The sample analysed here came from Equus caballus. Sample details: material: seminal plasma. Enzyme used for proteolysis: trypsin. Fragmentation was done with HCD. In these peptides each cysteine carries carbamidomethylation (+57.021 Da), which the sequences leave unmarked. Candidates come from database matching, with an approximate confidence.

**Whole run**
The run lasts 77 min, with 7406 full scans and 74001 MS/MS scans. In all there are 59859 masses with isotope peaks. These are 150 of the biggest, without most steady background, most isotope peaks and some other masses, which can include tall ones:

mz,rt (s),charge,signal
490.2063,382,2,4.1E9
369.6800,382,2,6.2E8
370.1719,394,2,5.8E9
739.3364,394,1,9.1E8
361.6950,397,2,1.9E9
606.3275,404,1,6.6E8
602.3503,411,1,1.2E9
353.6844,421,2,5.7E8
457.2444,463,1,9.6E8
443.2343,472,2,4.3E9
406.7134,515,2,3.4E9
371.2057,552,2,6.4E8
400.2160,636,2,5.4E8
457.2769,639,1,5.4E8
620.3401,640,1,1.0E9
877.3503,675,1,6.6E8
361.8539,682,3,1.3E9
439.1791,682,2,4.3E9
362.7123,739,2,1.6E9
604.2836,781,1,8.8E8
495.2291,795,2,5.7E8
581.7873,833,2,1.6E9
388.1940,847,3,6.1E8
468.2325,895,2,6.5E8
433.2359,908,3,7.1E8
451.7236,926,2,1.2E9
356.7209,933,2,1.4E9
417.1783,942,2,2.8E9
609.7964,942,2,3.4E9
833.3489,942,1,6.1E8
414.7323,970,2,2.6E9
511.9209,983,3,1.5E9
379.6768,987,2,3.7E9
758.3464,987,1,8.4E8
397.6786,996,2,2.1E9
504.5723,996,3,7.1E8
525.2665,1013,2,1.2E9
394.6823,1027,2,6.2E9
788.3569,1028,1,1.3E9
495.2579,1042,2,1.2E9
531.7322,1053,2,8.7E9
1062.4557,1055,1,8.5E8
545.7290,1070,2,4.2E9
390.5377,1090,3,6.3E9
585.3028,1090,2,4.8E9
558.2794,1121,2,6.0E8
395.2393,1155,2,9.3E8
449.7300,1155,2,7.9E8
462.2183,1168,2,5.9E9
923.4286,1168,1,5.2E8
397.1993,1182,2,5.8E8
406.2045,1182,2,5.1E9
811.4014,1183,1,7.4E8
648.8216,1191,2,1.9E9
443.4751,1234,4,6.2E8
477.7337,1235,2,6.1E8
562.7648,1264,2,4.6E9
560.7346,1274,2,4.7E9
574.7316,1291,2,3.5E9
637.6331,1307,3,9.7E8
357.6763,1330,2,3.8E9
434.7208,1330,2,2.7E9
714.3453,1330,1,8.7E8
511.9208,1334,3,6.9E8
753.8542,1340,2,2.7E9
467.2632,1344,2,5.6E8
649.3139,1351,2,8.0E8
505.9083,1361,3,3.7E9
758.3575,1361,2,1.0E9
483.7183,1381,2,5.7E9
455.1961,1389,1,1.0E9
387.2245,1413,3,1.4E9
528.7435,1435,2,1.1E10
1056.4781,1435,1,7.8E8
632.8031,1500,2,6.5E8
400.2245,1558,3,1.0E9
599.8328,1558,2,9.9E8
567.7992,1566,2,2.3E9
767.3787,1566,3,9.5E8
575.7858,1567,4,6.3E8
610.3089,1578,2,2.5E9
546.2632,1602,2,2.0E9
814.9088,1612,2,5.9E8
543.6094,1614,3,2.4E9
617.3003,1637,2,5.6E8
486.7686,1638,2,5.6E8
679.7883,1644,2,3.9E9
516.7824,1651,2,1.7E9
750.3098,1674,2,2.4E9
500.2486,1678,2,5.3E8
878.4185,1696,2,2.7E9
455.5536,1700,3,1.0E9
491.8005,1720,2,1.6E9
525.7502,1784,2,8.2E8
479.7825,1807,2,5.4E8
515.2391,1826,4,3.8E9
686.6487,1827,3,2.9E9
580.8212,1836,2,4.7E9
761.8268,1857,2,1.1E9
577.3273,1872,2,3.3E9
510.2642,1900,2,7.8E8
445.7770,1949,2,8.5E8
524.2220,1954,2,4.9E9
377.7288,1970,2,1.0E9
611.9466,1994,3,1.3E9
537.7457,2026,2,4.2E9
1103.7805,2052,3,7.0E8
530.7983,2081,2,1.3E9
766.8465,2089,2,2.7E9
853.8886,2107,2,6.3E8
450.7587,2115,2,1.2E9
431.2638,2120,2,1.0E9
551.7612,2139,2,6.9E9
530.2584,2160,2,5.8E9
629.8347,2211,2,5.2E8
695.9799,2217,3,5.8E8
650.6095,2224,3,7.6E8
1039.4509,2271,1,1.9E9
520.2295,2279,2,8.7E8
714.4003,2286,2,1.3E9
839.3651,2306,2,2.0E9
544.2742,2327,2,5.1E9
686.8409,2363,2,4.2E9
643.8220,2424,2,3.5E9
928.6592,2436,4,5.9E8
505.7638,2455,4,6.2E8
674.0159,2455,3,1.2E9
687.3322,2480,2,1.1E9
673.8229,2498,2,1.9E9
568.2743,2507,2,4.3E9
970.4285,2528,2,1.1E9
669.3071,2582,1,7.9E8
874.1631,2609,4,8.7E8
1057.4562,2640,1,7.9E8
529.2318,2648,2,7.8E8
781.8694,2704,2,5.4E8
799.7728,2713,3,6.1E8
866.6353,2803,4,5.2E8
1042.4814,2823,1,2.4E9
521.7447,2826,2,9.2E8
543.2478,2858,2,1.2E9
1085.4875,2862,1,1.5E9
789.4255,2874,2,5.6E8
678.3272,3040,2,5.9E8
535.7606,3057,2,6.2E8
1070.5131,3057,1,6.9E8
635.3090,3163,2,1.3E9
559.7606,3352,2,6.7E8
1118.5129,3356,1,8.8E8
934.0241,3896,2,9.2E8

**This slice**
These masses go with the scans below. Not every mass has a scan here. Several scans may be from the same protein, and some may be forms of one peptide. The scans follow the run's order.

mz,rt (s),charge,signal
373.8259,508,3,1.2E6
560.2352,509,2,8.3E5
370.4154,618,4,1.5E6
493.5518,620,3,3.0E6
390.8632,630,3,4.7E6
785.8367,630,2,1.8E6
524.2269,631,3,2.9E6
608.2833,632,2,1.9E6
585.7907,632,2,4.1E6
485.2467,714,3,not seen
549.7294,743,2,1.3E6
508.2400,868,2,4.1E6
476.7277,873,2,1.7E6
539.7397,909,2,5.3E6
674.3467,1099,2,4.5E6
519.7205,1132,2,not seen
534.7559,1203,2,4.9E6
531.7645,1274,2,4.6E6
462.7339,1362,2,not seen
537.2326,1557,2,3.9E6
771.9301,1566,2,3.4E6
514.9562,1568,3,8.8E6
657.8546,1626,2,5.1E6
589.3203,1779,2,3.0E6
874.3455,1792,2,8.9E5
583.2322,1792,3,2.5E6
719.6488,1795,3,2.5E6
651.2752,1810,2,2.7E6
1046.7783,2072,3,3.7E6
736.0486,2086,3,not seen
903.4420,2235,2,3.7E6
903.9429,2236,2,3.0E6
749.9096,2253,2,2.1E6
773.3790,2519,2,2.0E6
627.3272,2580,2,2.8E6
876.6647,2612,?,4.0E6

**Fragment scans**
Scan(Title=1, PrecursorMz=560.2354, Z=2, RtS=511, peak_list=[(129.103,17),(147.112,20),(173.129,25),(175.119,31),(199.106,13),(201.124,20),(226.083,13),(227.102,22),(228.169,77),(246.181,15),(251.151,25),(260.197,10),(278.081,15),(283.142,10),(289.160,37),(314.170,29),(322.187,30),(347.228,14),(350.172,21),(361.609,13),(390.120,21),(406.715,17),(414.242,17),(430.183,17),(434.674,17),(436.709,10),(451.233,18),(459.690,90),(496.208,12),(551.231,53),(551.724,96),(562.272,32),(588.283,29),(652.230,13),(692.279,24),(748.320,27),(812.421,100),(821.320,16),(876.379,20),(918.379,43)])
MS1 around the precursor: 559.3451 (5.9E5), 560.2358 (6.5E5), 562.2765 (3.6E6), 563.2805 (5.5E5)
Best candidate: QDQCHEFR
Confidence: 0.99
Peak identities: y1 (175.12), b2-H2O (226.08), y2 (322.19), y6-NH3^2 (430.18), y3 (451.23), y7^2 (496.21), p-H2O^2 (551.23), p-NH3^2 (551.72), y4 (588.28), y5 (748.32), y6 (876.38)

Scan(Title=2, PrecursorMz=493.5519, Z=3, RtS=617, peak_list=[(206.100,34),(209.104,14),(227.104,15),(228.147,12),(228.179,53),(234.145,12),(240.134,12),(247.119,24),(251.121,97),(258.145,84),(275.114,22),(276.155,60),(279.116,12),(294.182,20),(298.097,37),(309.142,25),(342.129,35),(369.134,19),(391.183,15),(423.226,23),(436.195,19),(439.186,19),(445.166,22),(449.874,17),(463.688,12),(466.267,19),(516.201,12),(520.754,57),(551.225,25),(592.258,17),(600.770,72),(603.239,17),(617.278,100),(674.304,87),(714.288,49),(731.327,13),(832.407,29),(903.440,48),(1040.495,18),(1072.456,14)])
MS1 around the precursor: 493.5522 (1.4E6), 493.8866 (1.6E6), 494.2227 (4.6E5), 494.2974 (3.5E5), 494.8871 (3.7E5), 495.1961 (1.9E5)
Best candidate: MFCHASKPEDEK
Confidence: 0.99
Peak identities: internal HA (209.10), internal PE (227.10), a2 (251.12), y2-H2O (258.15), y2 (276.16), b2 (279.12), internal CH (298.10), y5^2 (309.14), internal PED (342.13), internal CHA (369.13), y3 (391.18), internal FCH (445.17), y11^3 (449.87), internal FCHA (516.20), y9^2 (520.75), y10-NH3^2 (592.26), y10^2 (600.77), y5 (617.28), y11^2 (674.30), y7 (832.41), y8 (903.44), y9 (1040.50)

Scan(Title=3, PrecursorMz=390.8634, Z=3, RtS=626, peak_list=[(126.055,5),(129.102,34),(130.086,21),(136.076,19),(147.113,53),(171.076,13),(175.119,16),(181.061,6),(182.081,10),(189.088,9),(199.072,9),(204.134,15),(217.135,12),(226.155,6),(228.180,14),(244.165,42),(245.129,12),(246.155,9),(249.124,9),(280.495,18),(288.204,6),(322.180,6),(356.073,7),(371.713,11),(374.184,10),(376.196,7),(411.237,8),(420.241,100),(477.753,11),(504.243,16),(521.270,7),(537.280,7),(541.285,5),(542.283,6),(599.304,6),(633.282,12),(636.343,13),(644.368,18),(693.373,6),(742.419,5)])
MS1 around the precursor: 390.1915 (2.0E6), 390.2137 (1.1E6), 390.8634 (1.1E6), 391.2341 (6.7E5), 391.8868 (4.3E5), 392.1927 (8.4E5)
Best candidate: ESDPVRGPEGK
Confidence: 0.99
Peak identities: y1-H2O (129.10), y1-NH3 (130.09), y1 (147.11), a2 (189.09), b2-H2O (199.07), y2 (204.13), y8^3 (280.50), y6^2 (322.18), y7^2 (371.71), y8-H2O^2 (411.24), y8^2 (420.24), y9^2 (477.75), y10^2 (521.27), internal PVRGPE (636.34), y7 (742.42)

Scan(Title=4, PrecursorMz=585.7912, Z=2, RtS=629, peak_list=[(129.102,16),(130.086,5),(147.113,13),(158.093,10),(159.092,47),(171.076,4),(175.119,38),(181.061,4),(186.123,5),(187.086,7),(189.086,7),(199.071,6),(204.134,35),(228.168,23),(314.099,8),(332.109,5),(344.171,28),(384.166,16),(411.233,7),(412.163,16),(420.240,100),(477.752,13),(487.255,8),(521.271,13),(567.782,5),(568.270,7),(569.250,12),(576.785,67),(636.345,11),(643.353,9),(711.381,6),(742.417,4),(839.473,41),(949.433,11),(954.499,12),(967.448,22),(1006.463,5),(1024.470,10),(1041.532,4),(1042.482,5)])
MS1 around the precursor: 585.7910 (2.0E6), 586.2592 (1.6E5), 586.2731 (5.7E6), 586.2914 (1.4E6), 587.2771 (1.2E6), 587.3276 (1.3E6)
Same neutral mass as scan 3, in a different charge state and at about the same time. Shared peaks include that scan's y1, y2, y7, y8^2, y9^2 and y10^2.
Best candidate: ESDPVRGPEGK
Confidence: 0.99
Peak identities: y1-H2O (129.10), y1-NH3 (130.09), y1 (147.11), y2-H2O (186.12), a2 (189.09), b2-H2O (199.07), y2 (204.13), b3-H2O (314.10), b3 (332.11), y8-H2O^2 (411.23), y8^2 (420.24), y9^2 (477.75), y5 (487.26), y10^2 (521.27), p-H2O^2 (576.79), internal PVRGPE (636.35), y6 (643.35), y7 (742.42), y8 (839.47), b9-H2O (949.43), y9 (954.50), b9 (967.45), b10-H2O (1006.46), b10 (1024.47), y10 (1041.53)

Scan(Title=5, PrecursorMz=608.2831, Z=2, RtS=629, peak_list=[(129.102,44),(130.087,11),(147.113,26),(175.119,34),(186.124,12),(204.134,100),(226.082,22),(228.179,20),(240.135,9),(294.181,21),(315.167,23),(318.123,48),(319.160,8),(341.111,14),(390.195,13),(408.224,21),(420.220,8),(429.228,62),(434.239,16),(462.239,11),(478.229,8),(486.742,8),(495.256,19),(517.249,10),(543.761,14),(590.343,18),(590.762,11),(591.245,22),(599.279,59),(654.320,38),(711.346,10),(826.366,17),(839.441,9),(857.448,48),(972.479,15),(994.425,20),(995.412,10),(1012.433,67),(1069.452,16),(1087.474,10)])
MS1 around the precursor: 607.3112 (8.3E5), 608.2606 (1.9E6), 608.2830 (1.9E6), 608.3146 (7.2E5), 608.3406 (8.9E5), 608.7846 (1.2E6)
Best candidate: ENDPVRDADGK
Confidence: 0.99
Peak identities: y1-H2O (129.10), y1-NH3 (130.09), y1 (147.11), y2-H2O (186.12), y2 (204.13), b2-H2O (226.08), y3 (319.16), b3-H2O (341.11), y4 (390.20), y8-H2O^2 (420.22), y8^2 (429.23), y9-NH3^2 (478.23), y9^2 (486.74), y10^2 (543.76), p-H2O^2 (599.28), internal PVRDAD (654.32), b6 (711.35), b7 (826.37), y8-H2O (839.44), y8 (857.45), y9 (972.48), b9-H2O (994.43), b9-NH3 (995.41), b9 (1012.43), b10 (1069.45)

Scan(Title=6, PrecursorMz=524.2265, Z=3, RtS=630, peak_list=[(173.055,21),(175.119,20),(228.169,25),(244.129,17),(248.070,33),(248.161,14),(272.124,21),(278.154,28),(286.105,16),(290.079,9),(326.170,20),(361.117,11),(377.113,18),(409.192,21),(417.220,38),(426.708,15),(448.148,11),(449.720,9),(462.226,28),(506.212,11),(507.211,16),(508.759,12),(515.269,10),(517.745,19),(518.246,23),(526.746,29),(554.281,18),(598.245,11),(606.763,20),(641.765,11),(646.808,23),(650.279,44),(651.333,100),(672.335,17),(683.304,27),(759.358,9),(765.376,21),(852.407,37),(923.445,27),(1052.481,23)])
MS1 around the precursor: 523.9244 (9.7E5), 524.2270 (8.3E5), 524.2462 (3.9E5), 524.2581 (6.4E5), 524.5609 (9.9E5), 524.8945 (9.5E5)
Best candidate: DGVSCEASNPHGNAR
Confidence: 0.99
Peak identities: b2 (173.06), y1 (175.12), a3 (244.13), internal SC (248.07), b3 (272.12), internal CE (290.08), y6^2 (326.17), internal CEA (361.12), internal SCE (377.11), y4 (417.22), y8^2 (426.71), internal SCEA (448.15), y9^2 (462.23), y10-H2O^2 (517.75), y10-H2O^2 iso1 (518.25), y10^2 (526.75), y5 (554.28), y11-NH3^2 (598.25), y11^2 (606.76), y12-NH3^2 (641.77), y12^2 (650.28), y6 (651.33), y7 (765.38), y8 (852.41), y9 (923.45), y10 (1052.48)

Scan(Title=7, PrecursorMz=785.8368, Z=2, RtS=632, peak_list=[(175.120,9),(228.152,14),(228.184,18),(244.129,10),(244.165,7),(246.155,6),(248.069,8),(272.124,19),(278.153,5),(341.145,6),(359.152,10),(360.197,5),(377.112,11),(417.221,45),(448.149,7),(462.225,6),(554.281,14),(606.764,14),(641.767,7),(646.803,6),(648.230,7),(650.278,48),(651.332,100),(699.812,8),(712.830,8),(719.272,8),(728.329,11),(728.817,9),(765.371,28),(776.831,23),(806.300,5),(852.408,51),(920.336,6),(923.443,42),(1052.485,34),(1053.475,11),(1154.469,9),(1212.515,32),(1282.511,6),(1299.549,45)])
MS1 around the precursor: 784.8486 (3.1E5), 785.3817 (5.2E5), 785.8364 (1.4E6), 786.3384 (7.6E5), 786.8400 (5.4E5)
The same neutral mass as scan 6, in a different charge state and at about the same time. Shared peaks include scan 6's y6, y7, y8, y9, y9^2, y10, y11^2 and y12^2.
Best candidate: DGVSCEASNPHGNAR
Confidence: 0.99
Peak identities: y1 (175.12), a3 (244.13), y2 (246.16), internal SC (248.07), b3 (272.12), b4-H2O (341.15), b4 (359.15), y3 (360.20), internal SCE (377.11), y4 (417.22), internal SCEA (448.15), y9^2 (462.23), y5 (554.28), y11^2 (606.76), y12-NH3^2 (641.77), b6 (648.23), y12^2 (650.28), y6 (651.33), y13^2 (699.81), b7 (719.27), y14^2 (728.33), y7 (765.37), p-H2O^2 (776.83), b8 (806.30), y8 (852.41), b9 (920.34), y9 (923.44), y10 (1052.49), b11 (1154.47), y11 (1212.52), y12-NH3 (1282.51), y12 (1299.55)

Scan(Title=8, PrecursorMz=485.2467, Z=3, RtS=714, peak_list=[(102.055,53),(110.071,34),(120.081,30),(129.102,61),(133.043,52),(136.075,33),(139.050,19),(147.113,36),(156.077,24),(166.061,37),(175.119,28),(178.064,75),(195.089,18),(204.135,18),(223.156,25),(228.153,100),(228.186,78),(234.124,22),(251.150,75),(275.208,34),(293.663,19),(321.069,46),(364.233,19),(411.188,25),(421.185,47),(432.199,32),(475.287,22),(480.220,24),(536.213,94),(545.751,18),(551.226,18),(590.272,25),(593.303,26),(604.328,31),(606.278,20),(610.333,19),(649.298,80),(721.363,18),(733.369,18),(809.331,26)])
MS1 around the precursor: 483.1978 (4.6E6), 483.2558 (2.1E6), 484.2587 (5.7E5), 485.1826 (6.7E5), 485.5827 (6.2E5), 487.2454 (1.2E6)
Best candidate: IHLGGDQEEAEKK
Confidence: 0.99
Peak identities: imm E (102.06), imm H (110.07), y1-H2O (129.10), y1 (147.11), a2 (223.16), b2 (251.15), y2 (275.21), y5-H2O^2 (293.66), b3 (364.23), y4 (475.29), y8-NH3^2 (480.22), y10^2 (545.75), b11^2 (590.27), b6 (593.30), y5 (604.33), b7 (721.36), y6 (733.37)

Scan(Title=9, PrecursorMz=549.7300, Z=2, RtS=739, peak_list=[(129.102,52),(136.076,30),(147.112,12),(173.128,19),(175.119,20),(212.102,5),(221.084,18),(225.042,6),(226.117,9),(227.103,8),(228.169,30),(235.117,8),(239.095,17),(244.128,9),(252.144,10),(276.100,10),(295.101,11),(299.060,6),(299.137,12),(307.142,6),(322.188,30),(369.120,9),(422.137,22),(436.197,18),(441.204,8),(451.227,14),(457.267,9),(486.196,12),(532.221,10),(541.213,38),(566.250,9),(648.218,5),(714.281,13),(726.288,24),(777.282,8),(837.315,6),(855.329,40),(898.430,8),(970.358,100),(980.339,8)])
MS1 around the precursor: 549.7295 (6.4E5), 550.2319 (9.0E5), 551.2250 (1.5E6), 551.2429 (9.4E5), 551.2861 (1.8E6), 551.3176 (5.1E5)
Best candidate: KDECDEFR
Confidence: 0.99
Peak identities: y1 (175.12), b2-H2O (226.12), b2-NH3 (227.10), b2 (244.13), y2 (322.19), y3 (451.23), p-NH3^2 (541.21), y4 (566.25), b5 (648.22), y5 (726.29), b6 (777.28), y6-H2O (837.32), y6 (855.33), y7 (970.36)

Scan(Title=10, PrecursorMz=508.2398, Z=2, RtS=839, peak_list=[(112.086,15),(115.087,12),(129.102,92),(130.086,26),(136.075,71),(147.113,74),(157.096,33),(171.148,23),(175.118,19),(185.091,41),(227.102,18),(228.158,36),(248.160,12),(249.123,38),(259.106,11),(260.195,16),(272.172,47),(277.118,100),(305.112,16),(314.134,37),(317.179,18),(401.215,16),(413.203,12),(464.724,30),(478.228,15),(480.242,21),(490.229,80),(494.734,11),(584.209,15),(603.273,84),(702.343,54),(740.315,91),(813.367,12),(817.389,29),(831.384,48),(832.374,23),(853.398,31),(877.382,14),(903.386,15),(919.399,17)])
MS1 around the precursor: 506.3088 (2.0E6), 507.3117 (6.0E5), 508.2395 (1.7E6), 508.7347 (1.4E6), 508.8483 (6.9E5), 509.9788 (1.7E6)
Best candidate: SPEVSDEPR
Confidence: 0.99
Peak identities: imm R-NH3 (112.09), a2 (157.10), y1 (175.12), b2 (185.09), y2 (272.17), b3 (314.13), y3 (401.22), b4 (413.20), y8^2 (464.72), y5 (603.27), y6 (702.34), y7-H2O (813.37), y7 (831.38)

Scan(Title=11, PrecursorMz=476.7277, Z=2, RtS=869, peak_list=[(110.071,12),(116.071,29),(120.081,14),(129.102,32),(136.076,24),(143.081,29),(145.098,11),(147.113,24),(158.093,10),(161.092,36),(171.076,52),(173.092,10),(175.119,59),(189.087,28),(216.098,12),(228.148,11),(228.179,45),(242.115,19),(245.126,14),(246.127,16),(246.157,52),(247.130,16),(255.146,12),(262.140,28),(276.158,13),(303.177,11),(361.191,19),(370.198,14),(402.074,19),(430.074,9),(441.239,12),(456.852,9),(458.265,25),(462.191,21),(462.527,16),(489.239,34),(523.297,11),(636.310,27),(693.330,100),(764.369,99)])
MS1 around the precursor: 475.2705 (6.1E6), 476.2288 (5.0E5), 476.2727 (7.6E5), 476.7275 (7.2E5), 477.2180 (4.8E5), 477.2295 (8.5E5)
Best candidate: STAGFQDAR
Confidence: 0.99
Peak identities: imm F (120.08), internal TA-CO (145.10), y1-NH3 (158.09), a2 (161.09), b2-H2O (171.08), internal TA (173.09), y1 (175.12), b2 (189.09), y2-H2O (228.15), b3-H2O (242.12), y4^2 (245.13), y2 (246.16), y4 (489.24), y5 (636.31), y6 (693.33), y7 (764.37)

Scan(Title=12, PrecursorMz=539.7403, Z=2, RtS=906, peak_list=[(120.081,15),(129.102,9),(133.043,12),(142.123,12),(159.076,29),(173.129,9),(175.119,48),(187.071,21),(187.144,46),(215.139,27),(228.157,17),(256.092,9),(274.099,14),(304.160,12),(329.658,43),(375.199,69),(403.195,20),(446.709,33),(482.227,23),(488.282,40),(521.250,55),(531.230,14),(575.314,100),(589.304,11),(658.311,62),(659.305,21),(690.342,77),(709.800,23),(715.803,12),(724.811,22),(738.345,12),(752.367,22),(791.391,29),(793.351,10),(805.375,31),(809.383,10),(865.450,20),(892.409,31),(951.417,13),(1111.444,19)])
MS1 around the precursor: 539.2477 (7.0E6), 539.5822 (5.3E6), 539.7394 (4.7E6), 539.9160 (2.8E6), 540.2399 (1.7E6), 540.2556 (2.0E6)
Best candidate: DASFHCSVR
Confidence: 0.99
Peak identities: imm F (120.08), imm C(cam) (133.04), a2 (159.08), y1 (175.12), b2 (187.07), b3-H2O (256.09), y5^2 (329.66), y6^2 (403.20), y7^2 (446.71), y8^2 (482.23), y4 (521.25), p-NH3^2 (531.23), y5 (658.31), y6 (805.38), y7 (892.41)

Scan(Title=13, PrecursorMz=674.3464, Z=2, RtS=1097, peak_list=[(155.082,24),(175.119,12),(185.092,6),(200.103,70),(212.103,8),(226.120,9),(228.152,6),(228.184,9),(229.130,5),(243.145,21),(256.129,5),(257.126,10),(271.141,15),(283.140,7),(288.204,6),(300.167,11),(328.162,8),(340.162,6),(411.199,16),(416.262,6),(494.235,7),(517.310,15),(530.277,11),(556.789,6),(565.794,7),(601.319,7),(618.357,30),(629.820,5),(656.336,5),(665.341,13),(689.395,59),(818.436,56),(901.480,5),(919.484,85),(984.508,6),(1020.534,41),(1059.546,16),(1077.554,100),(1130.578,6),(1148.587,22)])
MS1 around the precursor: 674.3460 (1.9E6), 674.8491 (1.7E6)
Best candidate: AGAAGTTEATTQLR
Confidence: 0.99
Peak identities: y1 (175.12), b3 (200.10), a4 (243.15), internal GAAG (257.13), b4 (271.14), y2 (288.20), a5 (300.17), b5 (328.16), b6-H2O (411.20), y3 (416.26), y4 (517.31), y10-H2O^2 (530.28), y11-H2O^2 (565.79), y5 (618.36), y13-H2O^2 (629.82), p-H2O^2 (665.34), y6 (689.40), y7 (818.44), y8-H2O (901.48), y8 (919.48), y9 (1020.53), y10-H2O (1059.55), y10 (1077.55), y11-H2O (1130.58), y11 (1148.59)

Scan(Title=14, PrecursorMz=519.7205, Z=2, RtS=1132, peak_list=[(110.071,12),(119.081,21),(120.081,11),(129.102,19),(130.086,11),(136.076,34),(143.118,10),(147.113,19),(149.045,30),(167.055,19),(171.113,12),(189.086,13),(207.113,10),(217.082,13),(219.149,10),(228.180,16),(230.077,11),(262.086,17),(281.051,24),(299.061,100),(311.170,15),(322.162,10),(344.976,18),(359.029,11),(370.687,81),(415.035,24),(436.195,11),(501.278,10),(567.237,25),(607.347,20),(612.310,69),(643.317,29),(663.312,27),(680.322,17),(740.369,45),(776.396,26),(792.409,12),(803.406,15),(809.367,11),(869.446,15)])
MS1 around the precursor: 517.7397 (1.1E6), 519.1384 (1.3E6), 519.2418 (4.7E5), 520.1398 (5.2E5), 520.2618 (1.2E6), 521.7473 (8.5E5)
Best candidate: NDELMCTR
Confidence: 0.90
Peak identities: b2 (230.08), y3 (436.20), y4 (567.24), y5 (680.32), y6 (809.37)

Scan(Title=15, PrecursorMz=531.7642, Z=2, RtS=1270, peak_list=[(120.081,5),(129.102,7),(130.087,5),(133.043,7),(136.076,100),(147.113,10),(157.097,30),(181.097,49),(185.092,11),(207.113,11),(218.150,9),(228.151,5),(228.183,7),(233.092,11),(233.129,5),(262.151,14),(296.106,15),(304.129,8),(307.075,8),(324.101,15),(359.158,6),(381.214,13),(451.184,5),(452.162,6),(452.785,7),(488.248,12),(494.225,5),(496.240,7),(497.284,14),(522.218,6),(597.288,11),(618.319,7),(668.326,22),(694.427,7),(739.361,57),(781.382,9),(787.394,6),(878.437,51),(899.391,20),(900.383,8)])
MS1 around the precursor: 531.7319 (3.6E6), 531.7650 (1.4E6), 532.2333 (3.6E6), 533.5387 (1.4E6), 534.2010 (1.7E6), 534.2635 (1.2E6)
Best candidate: SPPYQLDSR
Confidence: 0.99
Peak identities: imm Y (136.08), a2 (157.10), b2 (185.09), y2 (262.15), y8^2 (488.25), y5 (618.32), y6 (781.38), y7 (878.44)
Probably co-isolated: YCAATDYAK [z=2] - y1 (147.11), y2 (218.15), b2 (324.10), y3 (381.21), y4 (496.24), y5 (597.29), y6 (668.33), y7 (739.36), y8 (899.39)

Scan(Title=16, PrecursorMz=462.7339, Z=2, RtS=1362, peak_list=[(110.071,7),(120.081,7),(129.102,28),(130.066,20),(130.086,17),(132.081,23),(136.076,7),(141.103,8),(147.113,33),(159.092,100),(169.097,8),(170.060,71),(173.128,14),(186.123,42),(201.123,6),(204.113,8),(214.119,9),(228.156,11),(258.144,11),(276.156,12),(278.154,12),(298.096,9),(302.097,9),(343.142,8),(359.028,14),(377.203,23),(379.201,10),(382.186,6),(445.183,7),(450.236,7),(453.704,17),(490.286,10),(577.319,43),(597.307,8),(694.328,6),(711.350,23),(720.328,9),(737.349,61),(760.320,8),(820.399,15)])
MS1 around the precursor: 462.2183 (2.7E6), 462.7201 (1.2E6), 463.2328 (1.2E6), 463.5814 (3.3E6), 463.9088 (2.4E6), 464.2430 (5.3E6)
Best candidate: NVNFATMK
Confidence: 0.99
Peak identities: imm F (120.08), y1-H2O (129.10), y1-NH3 (130.09), y1 (147.11), a2 (186.12), b2 (214.12), y2 (278.15), y3 (379.20), y4 (450.24), y5 (597.31), y6-NH3 (694.33), y6 (711.35)
Probably co-isolated: WCSLTEK [z=2] - y2 (276.16), y3 (377.20), y4 (490.29), y5 (577.32), y6 (737.35)

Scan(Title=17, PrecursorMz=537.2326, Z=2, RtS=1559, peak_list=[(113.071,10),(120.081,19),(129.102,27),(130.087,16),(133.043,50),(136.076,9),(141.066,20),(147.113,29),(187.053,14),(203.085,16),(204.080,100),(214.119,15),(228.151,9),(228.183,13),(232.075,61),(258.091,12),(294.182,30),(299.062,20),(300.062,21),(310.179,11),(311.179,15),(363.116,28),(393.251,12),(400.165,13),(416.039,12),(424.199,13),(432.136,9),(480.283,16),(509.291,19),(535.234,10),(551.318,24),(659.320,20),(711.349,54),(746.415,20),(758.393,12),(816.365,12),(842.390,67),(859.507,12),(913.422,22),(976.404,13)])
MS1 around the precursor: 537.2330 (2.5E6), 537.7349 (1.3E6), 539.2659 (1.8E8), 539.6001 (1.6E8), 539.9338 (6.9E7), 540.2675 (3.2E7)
Best candidate: CAMCASVFK
Confidence: 0.99
Peak identities: imm F (120.08), y1-H2O (129.10), y1-NH3 (130.09), a1 (133.04), y1 (147.11), internal AM (203.09), a2 (204.08), b2 (232.08), y2 (294.18), b3 (363.12), y3 (393.25), y4 (480.28), y5 (551.32), y6 (711.35), y7 (842.39), y8 (913.42)

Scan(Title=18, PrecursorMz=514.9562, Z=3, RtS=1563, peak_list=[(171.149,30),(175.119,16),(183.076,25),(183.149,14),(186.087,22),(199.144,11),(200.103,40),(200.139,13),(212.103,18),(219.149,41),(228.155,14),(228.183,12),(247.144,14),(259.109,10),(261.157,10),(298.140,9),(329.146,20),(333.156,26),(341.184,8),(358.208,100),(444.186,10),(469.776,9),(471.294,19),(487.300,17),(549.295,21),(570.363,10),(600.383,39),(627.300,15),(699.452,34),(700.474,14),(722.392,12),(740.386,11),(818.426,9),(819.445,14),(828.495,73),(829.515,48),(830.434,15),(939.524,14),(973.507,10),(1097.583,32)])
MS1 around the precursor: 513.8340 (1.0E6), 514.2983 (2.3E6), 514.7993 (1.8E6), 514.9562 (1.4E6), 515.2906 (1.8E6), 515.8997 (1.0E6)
Best candidate: VFAKPEATEVIPNK
Confidence: 0.99
Peak identities: a2 (219.15), b2 (247.14), y2 (261.16), internal PEA (298.14), y3-NH3 (341.18), y3 (358.21), y4 (471.29), y10^2 (549.30), y5 (570.36), internal PEATEV (627.30), y13^2 (722.39), b9 (973.51), y10 (1097.58)
Probably co-isolated: AQEVLQAIR [z=2] - y1 (175.12), b2 (200.10), b3 (329.15), y4 (487.30), y5 (600.38), y6 (699.45), y7 (828.50)

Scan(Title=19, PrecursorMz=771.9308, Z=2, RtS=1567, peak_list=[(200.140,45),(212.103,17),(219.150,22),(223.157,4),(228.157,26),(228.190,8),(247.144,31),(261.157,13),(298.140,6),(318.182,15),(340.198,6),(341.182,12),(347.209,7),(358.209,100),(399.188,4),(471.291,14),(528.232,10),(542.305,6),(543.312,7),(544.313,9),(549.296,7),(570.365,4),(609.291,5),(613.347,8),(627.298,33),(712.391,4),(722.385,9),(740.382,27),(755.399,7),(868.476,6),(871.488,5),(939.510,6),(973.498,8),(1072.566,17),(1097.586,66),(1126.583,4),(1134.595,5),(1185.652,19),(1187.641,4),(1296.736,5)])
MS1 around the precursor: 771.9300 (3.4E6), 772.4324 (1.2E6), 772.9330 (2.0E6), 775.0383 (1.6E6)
Same neutral mass as scan 18, in a different charge state and at about the same time. Recurring here: scan 18's b2, b9, y2, y3, y4, y5, y10 and y10^2.
Best candidate: VFAKPEATEVIPNK
Confidence: 0.99
Peak identities: internal AK (200.14), internal PN (212.10), a2 (219.15), b2 (247.14), y2 (261.16), internal PEA (298.14), b3 (318.18), y3-H2O (340.20), y3-NH3 (341.18), internal FAK (347.21), y3 (358.21), internal PEAT (399.19), y4 (471.29), internal PEATE (528.23), y10^2 (549.30), y5 (570.37), y11^2 (613.35), internal PEATEV (627.30), y8 (871.49), b9 (973.50), b10 (1072.57), y10 (1097.59), b11 (1185.65)

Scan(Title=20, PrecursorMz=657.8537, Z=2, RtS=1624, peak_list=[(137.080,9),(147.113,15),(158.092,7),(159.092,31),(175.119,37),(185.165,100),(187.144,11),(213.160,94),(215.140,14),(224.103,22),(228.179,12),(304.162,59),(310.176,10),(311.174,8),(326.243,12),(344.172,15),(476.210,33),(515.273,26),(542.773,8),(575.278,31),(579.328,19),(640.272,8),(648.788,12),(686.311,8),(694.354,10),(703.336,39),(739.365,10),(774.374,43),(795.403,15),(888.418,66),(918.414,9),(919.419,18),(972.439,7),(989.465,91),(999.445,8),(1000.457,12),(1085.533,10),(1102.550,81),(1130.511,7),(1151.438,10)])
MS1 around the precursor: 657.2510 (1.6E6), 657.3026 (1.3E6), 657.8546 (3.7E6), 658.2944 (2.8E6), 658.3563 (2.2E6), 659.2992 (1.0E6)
Best candidate: LVLTNAQVGDER
Confidence: 0.99
Peak identities: y1-NH3 (158.09), y1 (175.12), a2 (185.17), internal LT-CO (187.14), b2 (213.16), internal LT (215.14), y2 (304.16), b3 (326.24), y4 (476.21), y10-H2O^2 (542.77), y5 (575.28), y6-NH3 (686.31), y6 (703.34), y7 (774.37), y8 (888.42), y9-NH3 (972.44), y9 (989.47), y10-NH3 (1085.53), y10 (1102.55)

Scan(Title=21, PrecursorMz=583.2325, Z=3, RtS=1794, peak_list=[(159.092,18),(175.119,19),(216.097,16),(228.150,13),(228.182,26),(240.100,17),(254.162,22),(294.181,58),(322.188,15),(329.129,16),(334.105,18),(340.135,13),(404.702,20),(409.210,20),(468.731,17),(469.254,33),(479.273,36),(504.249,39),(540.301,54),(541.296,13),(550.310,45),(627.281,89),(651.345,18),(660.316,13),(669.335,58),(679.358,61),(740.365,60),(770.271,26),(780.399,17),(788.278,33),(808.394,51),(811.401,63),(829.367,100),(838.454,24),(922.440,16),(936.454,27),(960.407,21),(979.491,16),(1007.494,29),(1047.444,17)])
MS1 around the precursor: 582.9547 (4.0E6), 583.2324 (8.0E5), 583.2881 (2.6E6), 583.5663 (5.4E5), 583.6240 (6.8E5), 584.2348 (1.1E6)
Best candidate: MHGNTCSMCEAFFR
Confidence: 0.99
Peak identities: y1 (175.12), y2 (322.19), y3 (469.25), y4 (540.30), y5 (669.34), b7-H2O (770.27), b7 (788.28), y6 (829.37), y7 (960.41), y8 (1047.44)
Probably co-isolated: RPPQAEEQALSMDFK [z=3] - b2 (254.16), y2 (294.18), y3 (409.21), b4 (479.27), b5 (550.31), y5 (627.28), b6 (679.36), y6 (740.37), b7 (808.39), y7 (811.40), b8 (936.45), b9 (1007.49)

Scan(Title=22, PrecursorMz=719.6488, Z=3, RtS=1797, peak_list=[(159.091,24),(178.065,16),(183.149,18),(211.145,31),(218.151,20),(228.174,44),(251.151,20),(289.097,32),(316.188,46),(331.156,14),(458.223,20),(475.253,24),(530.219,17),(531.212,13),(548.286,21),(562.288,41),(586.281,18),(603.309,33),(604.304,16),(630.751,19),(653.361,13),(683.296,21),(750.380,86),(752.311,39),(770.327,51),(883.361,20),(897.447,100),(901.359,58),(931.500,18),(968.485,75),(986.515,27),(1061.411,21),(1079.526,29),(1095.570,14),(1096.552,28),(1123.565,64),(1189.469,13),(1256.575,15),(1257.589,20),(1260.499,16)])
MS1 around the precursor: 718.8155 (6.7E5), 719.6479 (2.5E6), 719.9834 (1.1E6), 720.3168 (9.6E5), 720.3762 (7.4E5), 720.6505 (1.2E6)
Best candidate: IHGNTCSMCQAFFQQEAK
Confidence: 0.99
Peak identities: y2 (218.15), b2 (251.15), internal CQ (289.10), y4-NH3 (458.22), y4 (475.25), y5-NH3 (586.28), y5 (603.31), b11^2 (630.75), b6 (683.30), y6 (750.38), b7-H2O (752.31), b7 (770.33), b8-H2O (883.36), y7 (897.45), b8 (901.36), y8 (968.49), b9 (1061.41), y9-NH3 (1079.53), y9 (1096.55), b10 (1189.47), y10 (1256.58), y10 iso1 (1257.59), b11 (1260.50)

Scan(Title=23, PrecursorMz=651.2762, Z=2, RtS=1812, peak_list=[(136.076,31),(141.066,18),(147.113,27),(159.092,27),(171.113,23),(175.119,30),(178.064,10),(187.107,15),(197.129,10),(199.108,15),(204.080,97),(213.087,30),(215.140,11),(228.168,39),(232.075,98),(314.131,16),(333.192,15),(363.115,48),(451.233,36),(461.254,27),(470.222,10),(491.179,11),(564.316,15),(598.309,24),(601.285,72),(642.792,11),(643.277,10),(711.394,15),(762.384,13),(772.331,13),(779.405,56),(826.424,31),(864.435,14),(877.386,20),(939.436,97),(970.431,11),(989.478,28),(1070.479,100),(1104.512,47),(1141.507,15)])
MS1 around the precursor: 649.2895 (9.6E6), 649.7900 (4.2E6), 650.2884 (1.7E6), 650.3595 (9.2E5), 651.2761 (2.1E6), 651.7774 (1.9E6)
Best candidate: CAMCQSIFER
Confidence: 0.99
Peak identities: y1 (175.12), a2 (204.08), b2 (232.08), b3 (363.12), y3 (451.23), y7^2 (470.22), internal AMCQ (491.18), y4 (564.32), y6-NH3 (762.38), y6 (779.41), y7 (939.44), y8 (1070.48), y9 (1141.51)

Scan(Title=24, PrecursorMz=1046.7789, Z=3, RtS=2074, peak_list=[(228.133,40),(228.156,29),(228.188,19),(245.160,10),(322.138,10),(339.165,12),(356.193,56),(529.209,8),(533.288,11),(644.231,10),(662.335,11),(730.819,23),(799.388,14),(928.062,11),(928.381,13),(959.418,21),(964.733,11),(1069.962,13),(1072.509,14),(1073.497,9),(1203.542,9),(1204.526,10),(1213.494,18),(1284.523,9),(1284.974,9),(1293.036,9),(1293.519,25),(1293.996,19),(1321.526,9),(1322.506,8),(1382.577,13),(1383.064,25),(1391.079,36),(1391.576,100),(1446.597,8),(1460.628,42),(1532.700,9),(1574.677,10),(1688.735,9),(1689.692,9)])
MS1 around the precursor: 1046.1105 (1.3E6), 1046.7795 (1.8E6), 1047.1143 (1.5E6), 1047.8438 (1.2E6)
Best candidate: NLQPVCGDDGQTYN[+0.9840]NPCMLCHENLMR via the M+1 peak
Confidence: 0.55
Next best: NLQPVCGDDGQTYNN[+0.9840]PCMLCHENLMR via the M+1 peak (0.15); NLQPVCGDDGQ[+0.9840]TYNNPCMLCHENLMR via the M+1 peak (0.10); NLQPVCGDDGQTYNNPCMLCHENLMR via the M+2 peak (0.10)
Either deamidation, or the instrument picked a heavier isotope.
Peak identities (best match): b2 (228.13), b3-NH3 (339.17), b3 (356.19), internal PVCGD (529.21), y4 (533.29), y5 (662.34), y11^2 (730.82), y6 (799.39), y7 (959.42), y17^2 (1069.96), y8 (1072.51), y9 (1203.54), y20^2 (1213.49), y21-NH3^2 (1284.97), y21^2 (1293.52), b22-H2O^2 (1294.00), y23-H2O^2 (1382.58), y23-NH3^2 (1383.06), y23^2 (1391.58), y24-H2O^2 (1446.60), y11 (1460.63), y12 (1574.68), y13 (1689.69)

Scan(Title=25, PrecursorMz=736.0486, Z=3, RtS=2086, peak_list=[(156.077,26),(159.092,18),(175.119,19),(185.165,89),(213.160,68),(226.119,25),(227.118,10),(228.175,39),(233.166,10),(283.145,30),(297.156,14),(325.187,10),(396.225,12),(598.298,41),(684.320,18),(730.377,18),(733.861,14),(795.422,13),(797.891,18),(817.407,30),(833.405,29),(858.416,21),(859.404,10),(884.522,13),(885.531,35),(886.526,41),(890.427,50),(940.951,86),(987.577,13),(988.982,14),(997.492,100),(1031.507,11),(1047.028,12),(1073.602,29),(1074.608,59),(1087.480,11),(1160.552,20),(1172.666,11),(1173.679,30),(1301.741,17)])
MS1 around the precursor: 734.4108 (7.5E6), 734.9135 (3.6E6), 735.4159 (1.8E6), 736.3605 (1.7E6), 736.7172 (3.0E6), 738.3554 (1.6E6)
Best candidate: LVLTNAQVGDERDYVCVVR
Confidence: 0.99
Peak identities: y1 (175.12), a2 (185.17), b2 (213.16), y9^2 (598.30), y11^2 (684.32), p-NH3^3 (730.38), y12^2 (733.86), y6 (795.42), y13^2 (797.89), y14^2 (833.41), y15^2 (890.43), y16^2 (940.95), y17-NH3^2 (988.98), y17^2 (997.49), y18^2 (1047.03)

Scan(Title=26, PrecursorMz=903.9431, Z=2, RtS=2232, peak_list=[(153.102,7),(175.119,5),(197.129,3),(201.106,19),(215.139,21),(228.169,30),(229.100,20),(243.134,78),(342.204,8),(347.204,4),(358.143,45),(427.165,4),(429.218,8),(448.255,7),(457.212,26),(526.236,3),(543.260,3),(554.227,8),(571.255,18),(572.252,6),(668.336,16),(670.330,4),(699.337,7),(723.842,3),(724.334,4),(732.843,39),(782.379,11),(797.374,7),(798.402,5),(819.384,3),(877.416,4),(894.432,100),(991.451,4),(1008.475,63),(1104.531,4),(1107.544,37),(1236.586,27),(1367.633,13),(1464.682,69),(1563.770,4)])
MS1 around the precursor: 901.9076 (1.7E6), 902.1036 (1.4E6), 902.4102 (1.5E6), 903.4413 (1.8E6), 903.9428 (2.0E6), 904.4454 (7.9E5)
Best candidate: LEVPMEVNPEGYTATR via the M+1 peak
Confidence: 0.99
Peak identities: y1 (175.12), internal VP (197.13), internal PM-CO (201.11), a2 (215.14), internal PM (229.10), b2 (243.13), b3 (342.20), y3 (347.20), internal PME (358.14), y4 (448.26), internal EVPM (457.21), internal PMEVN (571.26), y6 (668.34), b6 (699.34), y13-H2O^2 (723.84), y13-NH3^2 (724.33), y13^2 (732.84), y14^2 (782.38), y7 (797.37), b7 (798.40), y8 (894.43), y9-NH3 (991.45), y9 (1008.48), y10 (1107.54), y11 (1236.59), y12 (1367.63), y13 (1464.68)

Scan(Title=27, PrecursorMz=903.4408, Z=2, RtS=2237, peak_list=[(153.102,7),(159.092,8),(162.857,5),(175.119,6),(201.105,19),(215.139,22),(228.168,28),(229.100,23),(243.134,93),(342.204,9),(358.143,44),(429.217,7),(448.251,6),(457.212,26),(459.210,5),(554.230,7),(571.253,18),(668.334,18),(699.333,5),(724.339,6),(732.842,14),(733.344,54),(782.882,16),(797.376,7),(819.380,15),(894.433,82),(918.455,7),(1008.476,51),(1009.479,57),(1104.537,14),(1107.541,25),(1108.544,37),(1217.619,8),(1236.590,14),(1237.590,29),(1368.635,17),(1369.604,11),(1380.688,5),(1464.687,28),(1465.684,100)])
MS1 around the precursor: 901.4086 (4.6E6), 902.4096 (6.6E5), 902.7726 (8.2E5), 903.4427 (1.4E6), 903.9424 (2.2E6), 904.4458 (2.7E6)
Best candidate: LEVPMEVNPEGYTATR
Confidence: 0.99
Peak identities: y1 (175.12), internal PM-CO (201.11), a2 (215.14), internal PM (229.10), b2 (243.13), b3 (342.20), internal PME (358.14), y4 (448.25), internal EVPM (457.21), internal PMEVN (571.25), y6 (668.33), b6 (699.33), y13-NH3^2 (724.34), y13^2 (732.84), y7 (797.38), y8 (894.43), y9 (1008.48), y9 iso1 (1009.48), y10 (1107.54), y11 (1236.59), y13 (1464.69)

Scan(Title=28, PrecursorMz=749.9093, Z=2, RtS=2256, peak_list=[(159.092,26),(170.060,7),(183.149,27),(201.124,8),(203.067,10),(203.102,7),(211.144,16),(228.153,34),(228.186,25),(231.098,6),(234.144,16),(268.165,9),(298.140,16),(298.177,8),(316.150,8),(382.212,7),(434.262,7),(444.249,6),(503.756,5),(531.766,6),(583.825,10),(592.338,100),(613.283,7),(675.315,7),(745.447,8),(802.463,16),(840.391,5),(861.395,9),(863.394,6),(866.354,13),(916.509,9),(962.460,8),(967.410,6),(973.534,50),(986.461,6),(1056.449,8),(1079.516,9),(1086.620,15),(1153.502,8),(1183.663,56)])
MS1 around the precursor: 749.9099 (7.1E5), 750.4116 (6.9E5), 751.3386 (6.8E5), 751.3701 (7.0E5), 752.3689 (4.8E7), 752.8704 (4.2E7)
Best candidate: DSIPLGNGPTLSLSK
Confidence: 0.99
Peak identities: internal IP-CO (183.15), internal SI (201.12), b2 (203.07), internal IP (211.14), y2 (234.14), internal PLG (268.17), b3-H2O (298.14), internal SIP (298.18), b3 (316.15), internal PLGN (382.21), y4 (434.26), y12-NH3^2 (583.83), y12^2 (592.34), y7 (745.45), y8 (802.46), y9 (916.51), y10 (973.53), y11 (1086.62), y12 (1183.66)

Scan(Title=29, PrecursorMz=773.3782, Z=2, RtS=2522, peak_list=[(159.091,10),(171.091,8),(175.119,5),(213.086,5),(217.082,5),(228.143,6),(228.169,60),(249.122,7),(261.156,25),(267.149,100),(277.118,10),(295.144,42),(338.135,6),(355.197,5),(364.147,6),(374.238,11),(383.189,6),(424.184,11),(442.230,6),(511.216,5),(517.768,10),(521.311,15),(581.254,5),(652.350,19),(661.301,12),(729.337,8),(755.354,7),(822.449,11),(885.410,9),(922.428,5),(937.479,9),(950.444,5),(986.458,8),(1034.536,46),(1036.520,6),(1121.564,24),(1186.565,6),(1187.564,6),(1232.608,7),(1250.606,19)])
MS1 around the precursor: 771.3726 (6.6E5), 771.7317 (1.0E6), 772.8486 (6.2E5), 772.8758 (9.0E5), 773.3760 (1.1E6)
Best candidate: FFESPDGIMFINK via the M+1 peak
Confidence: 0.99
Peak identities: internal PD (213.09), internal ES (217.08), internal FE-CO (249.12), y2 (261.16), a2 (267.15), internal FE (277.12), b2 (295.14), internal FES (364.15), y3 (374.24), internal PDGI (383.19), b3 (424.18), b4 (511.22), y9^2 (517.77), y4 (521.31), y5 (652.35), internal PDGIMF (661.30), y7 (822.45), y8 (937.48), y9 (1034.54), y10 (1121.56), y11-H2O (1232.61), y11 (1250.61)

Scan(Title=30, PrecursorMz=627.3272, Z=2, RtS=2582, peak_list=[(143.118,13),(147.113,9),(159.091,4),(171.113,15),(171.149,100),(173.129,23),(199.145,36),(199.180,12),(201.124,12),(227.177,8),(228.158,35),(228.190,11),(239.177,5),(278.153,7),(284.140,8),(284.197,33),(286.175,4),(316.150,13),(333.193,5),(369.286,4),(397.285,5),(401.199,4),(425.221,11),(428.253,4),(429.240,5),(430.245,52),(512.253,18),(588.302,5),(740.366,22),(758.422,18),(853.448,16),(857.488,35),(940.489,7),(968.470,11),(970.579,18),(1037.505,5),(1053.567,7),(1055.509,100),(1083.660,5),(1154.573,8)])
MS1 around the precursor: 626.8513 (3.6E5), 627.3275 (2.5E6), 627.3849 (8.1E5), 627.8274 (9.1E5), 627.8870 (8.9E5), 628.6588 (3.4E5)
Best candidate: VVSDLIDSFMK
Confidence: 0.99
Peak identities: y1 (147.11), a2 (171.15), b2 (199.15), internal LI-CO (199.18), internal LI (227.18), y2 (278.15), b3 (286.18), internal SDL (316.15), b4 (401.20), y3 (425.22), y4 (512.25), y6 (740.37), y7 (853.45), y8 (968.47), y9-H2O (1037.51), y9 (1055.51), y10 (1154.57)
Probably co-isolated: GLLIVNTLPWK [z=2] - b2 (171.11), b3 (284.20), y2 (333.19), y3 (430.25), y6 (758.42), y7 (857.49), y9 (1083.66)

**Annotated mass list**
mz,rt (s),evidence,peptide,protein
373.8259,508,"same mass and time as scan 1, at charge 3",QDQCHEFR,SPINK5
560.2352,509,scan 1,QDQCHEFR,SPINK5
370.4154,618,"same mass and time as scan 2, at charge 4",MFCHASKPEDEK,AKAP3
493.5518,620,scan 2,MFCHASKPEDEK,AKAP3
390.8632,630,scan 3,ESDPVRGPEGK,SPINK5
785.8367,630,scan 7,DGVSCEASNPHGNAR,BCAM
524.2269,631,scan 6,DGVSCEASNPHGNAR,BCAM
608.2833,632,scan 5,ENDPVRDADGK,SPINK5
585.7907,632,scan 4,ESDPVRGPEGK,SPINK5
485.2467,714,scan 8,IHLGGDQEEAEKK,AKAP3
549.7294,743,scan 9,KDECDEFR,SPINK5
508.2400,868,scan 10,SPEVSDEPR,AKAP3
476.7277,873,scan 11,STAGFQDAR,AKAP3
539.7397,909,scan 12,DASFHCSVR,BCAM
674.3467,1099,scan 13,AGAAGTTEATTQLR,BCAM
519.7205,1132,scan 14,NDELMCTR,SPINK5
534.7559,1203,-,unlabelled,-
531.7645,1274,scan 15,SPPYQLDSR,BCAM
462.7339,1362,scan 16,NVNFATMK,AKAP3
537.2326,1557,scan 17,CAMCASVFK,SPINK5
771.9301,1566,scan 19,VFAKPEATEVIPNK,BCAM
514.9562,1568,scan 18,VFAKPEATEVIPNK,BCAM
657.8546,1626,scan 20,LVLTNAQVGDER,BCAM
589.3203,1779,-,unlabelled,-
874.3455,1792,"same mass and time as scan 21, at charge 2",MHGNTCSMCEAFFR,SPINK5
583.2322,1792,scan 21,MHGNTCSMCEAFFR,SPINK5
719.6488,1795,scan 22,IHGNTCSMCQAFFQQEAK,SPINK5
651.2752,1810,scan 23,CAMCQSIFER,SPINK5
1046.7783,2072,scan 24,NLQPVCGDDGQTYN[+0.9840]NPCMLCHENLMR via the M+1 peak (uncertain),SPINK5
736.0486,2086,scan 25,LVLTNAQVGDERDYVCVVR,BCAM
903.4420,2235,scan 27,LEVPMEVNPEGYTATR,BCAM
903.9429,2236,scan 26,LEVPMEVNPEGYTATR via the M+1 peak,BCAM
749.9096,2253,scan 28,DSIPLGNGPTLSLSK,BCAM
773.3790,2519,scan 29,FFESPDGIMFINK via the M+1 peak,SPINK5
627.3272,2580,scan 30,VVSDLIDSFMK,AKAP3
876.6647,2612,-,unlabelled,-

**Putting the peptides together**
- Scans 1, 3, 4, 5, 9, 14, 17, 21, 22, 23, 24 and 29: 11 peptides of Serine peptidase inhibitor Kazal type 5 (SPINK5, F6W1Z1). These scans cover residues 50-62, 330-343, 464-472, 531-548, 660-670, 707-714, 727-737, 776-783, 812-821, 855-862 and 939-964 of its 994 residues.
- Scans 2, 8, 10, 11, 16 and 30: 6 peptides of A-kinase anchoring protein 3 (AKAP3, A0A3Q2HIA1). These scans cover residues 59-67, 337-347, 427-434, 443-454 and 575-596 of its 861 residues.
- Scans 6, 7, 12, 13, 15, 18, 19, 20, 25, 26, 27 and 28: 9 peptides of Basal cell adhesion molecule (BCAM, A0A9L0SUV9). These scans cover residues 118-126, 129-175, 211-226, 251-259, 418-432 and 537-551 of its 647 residues.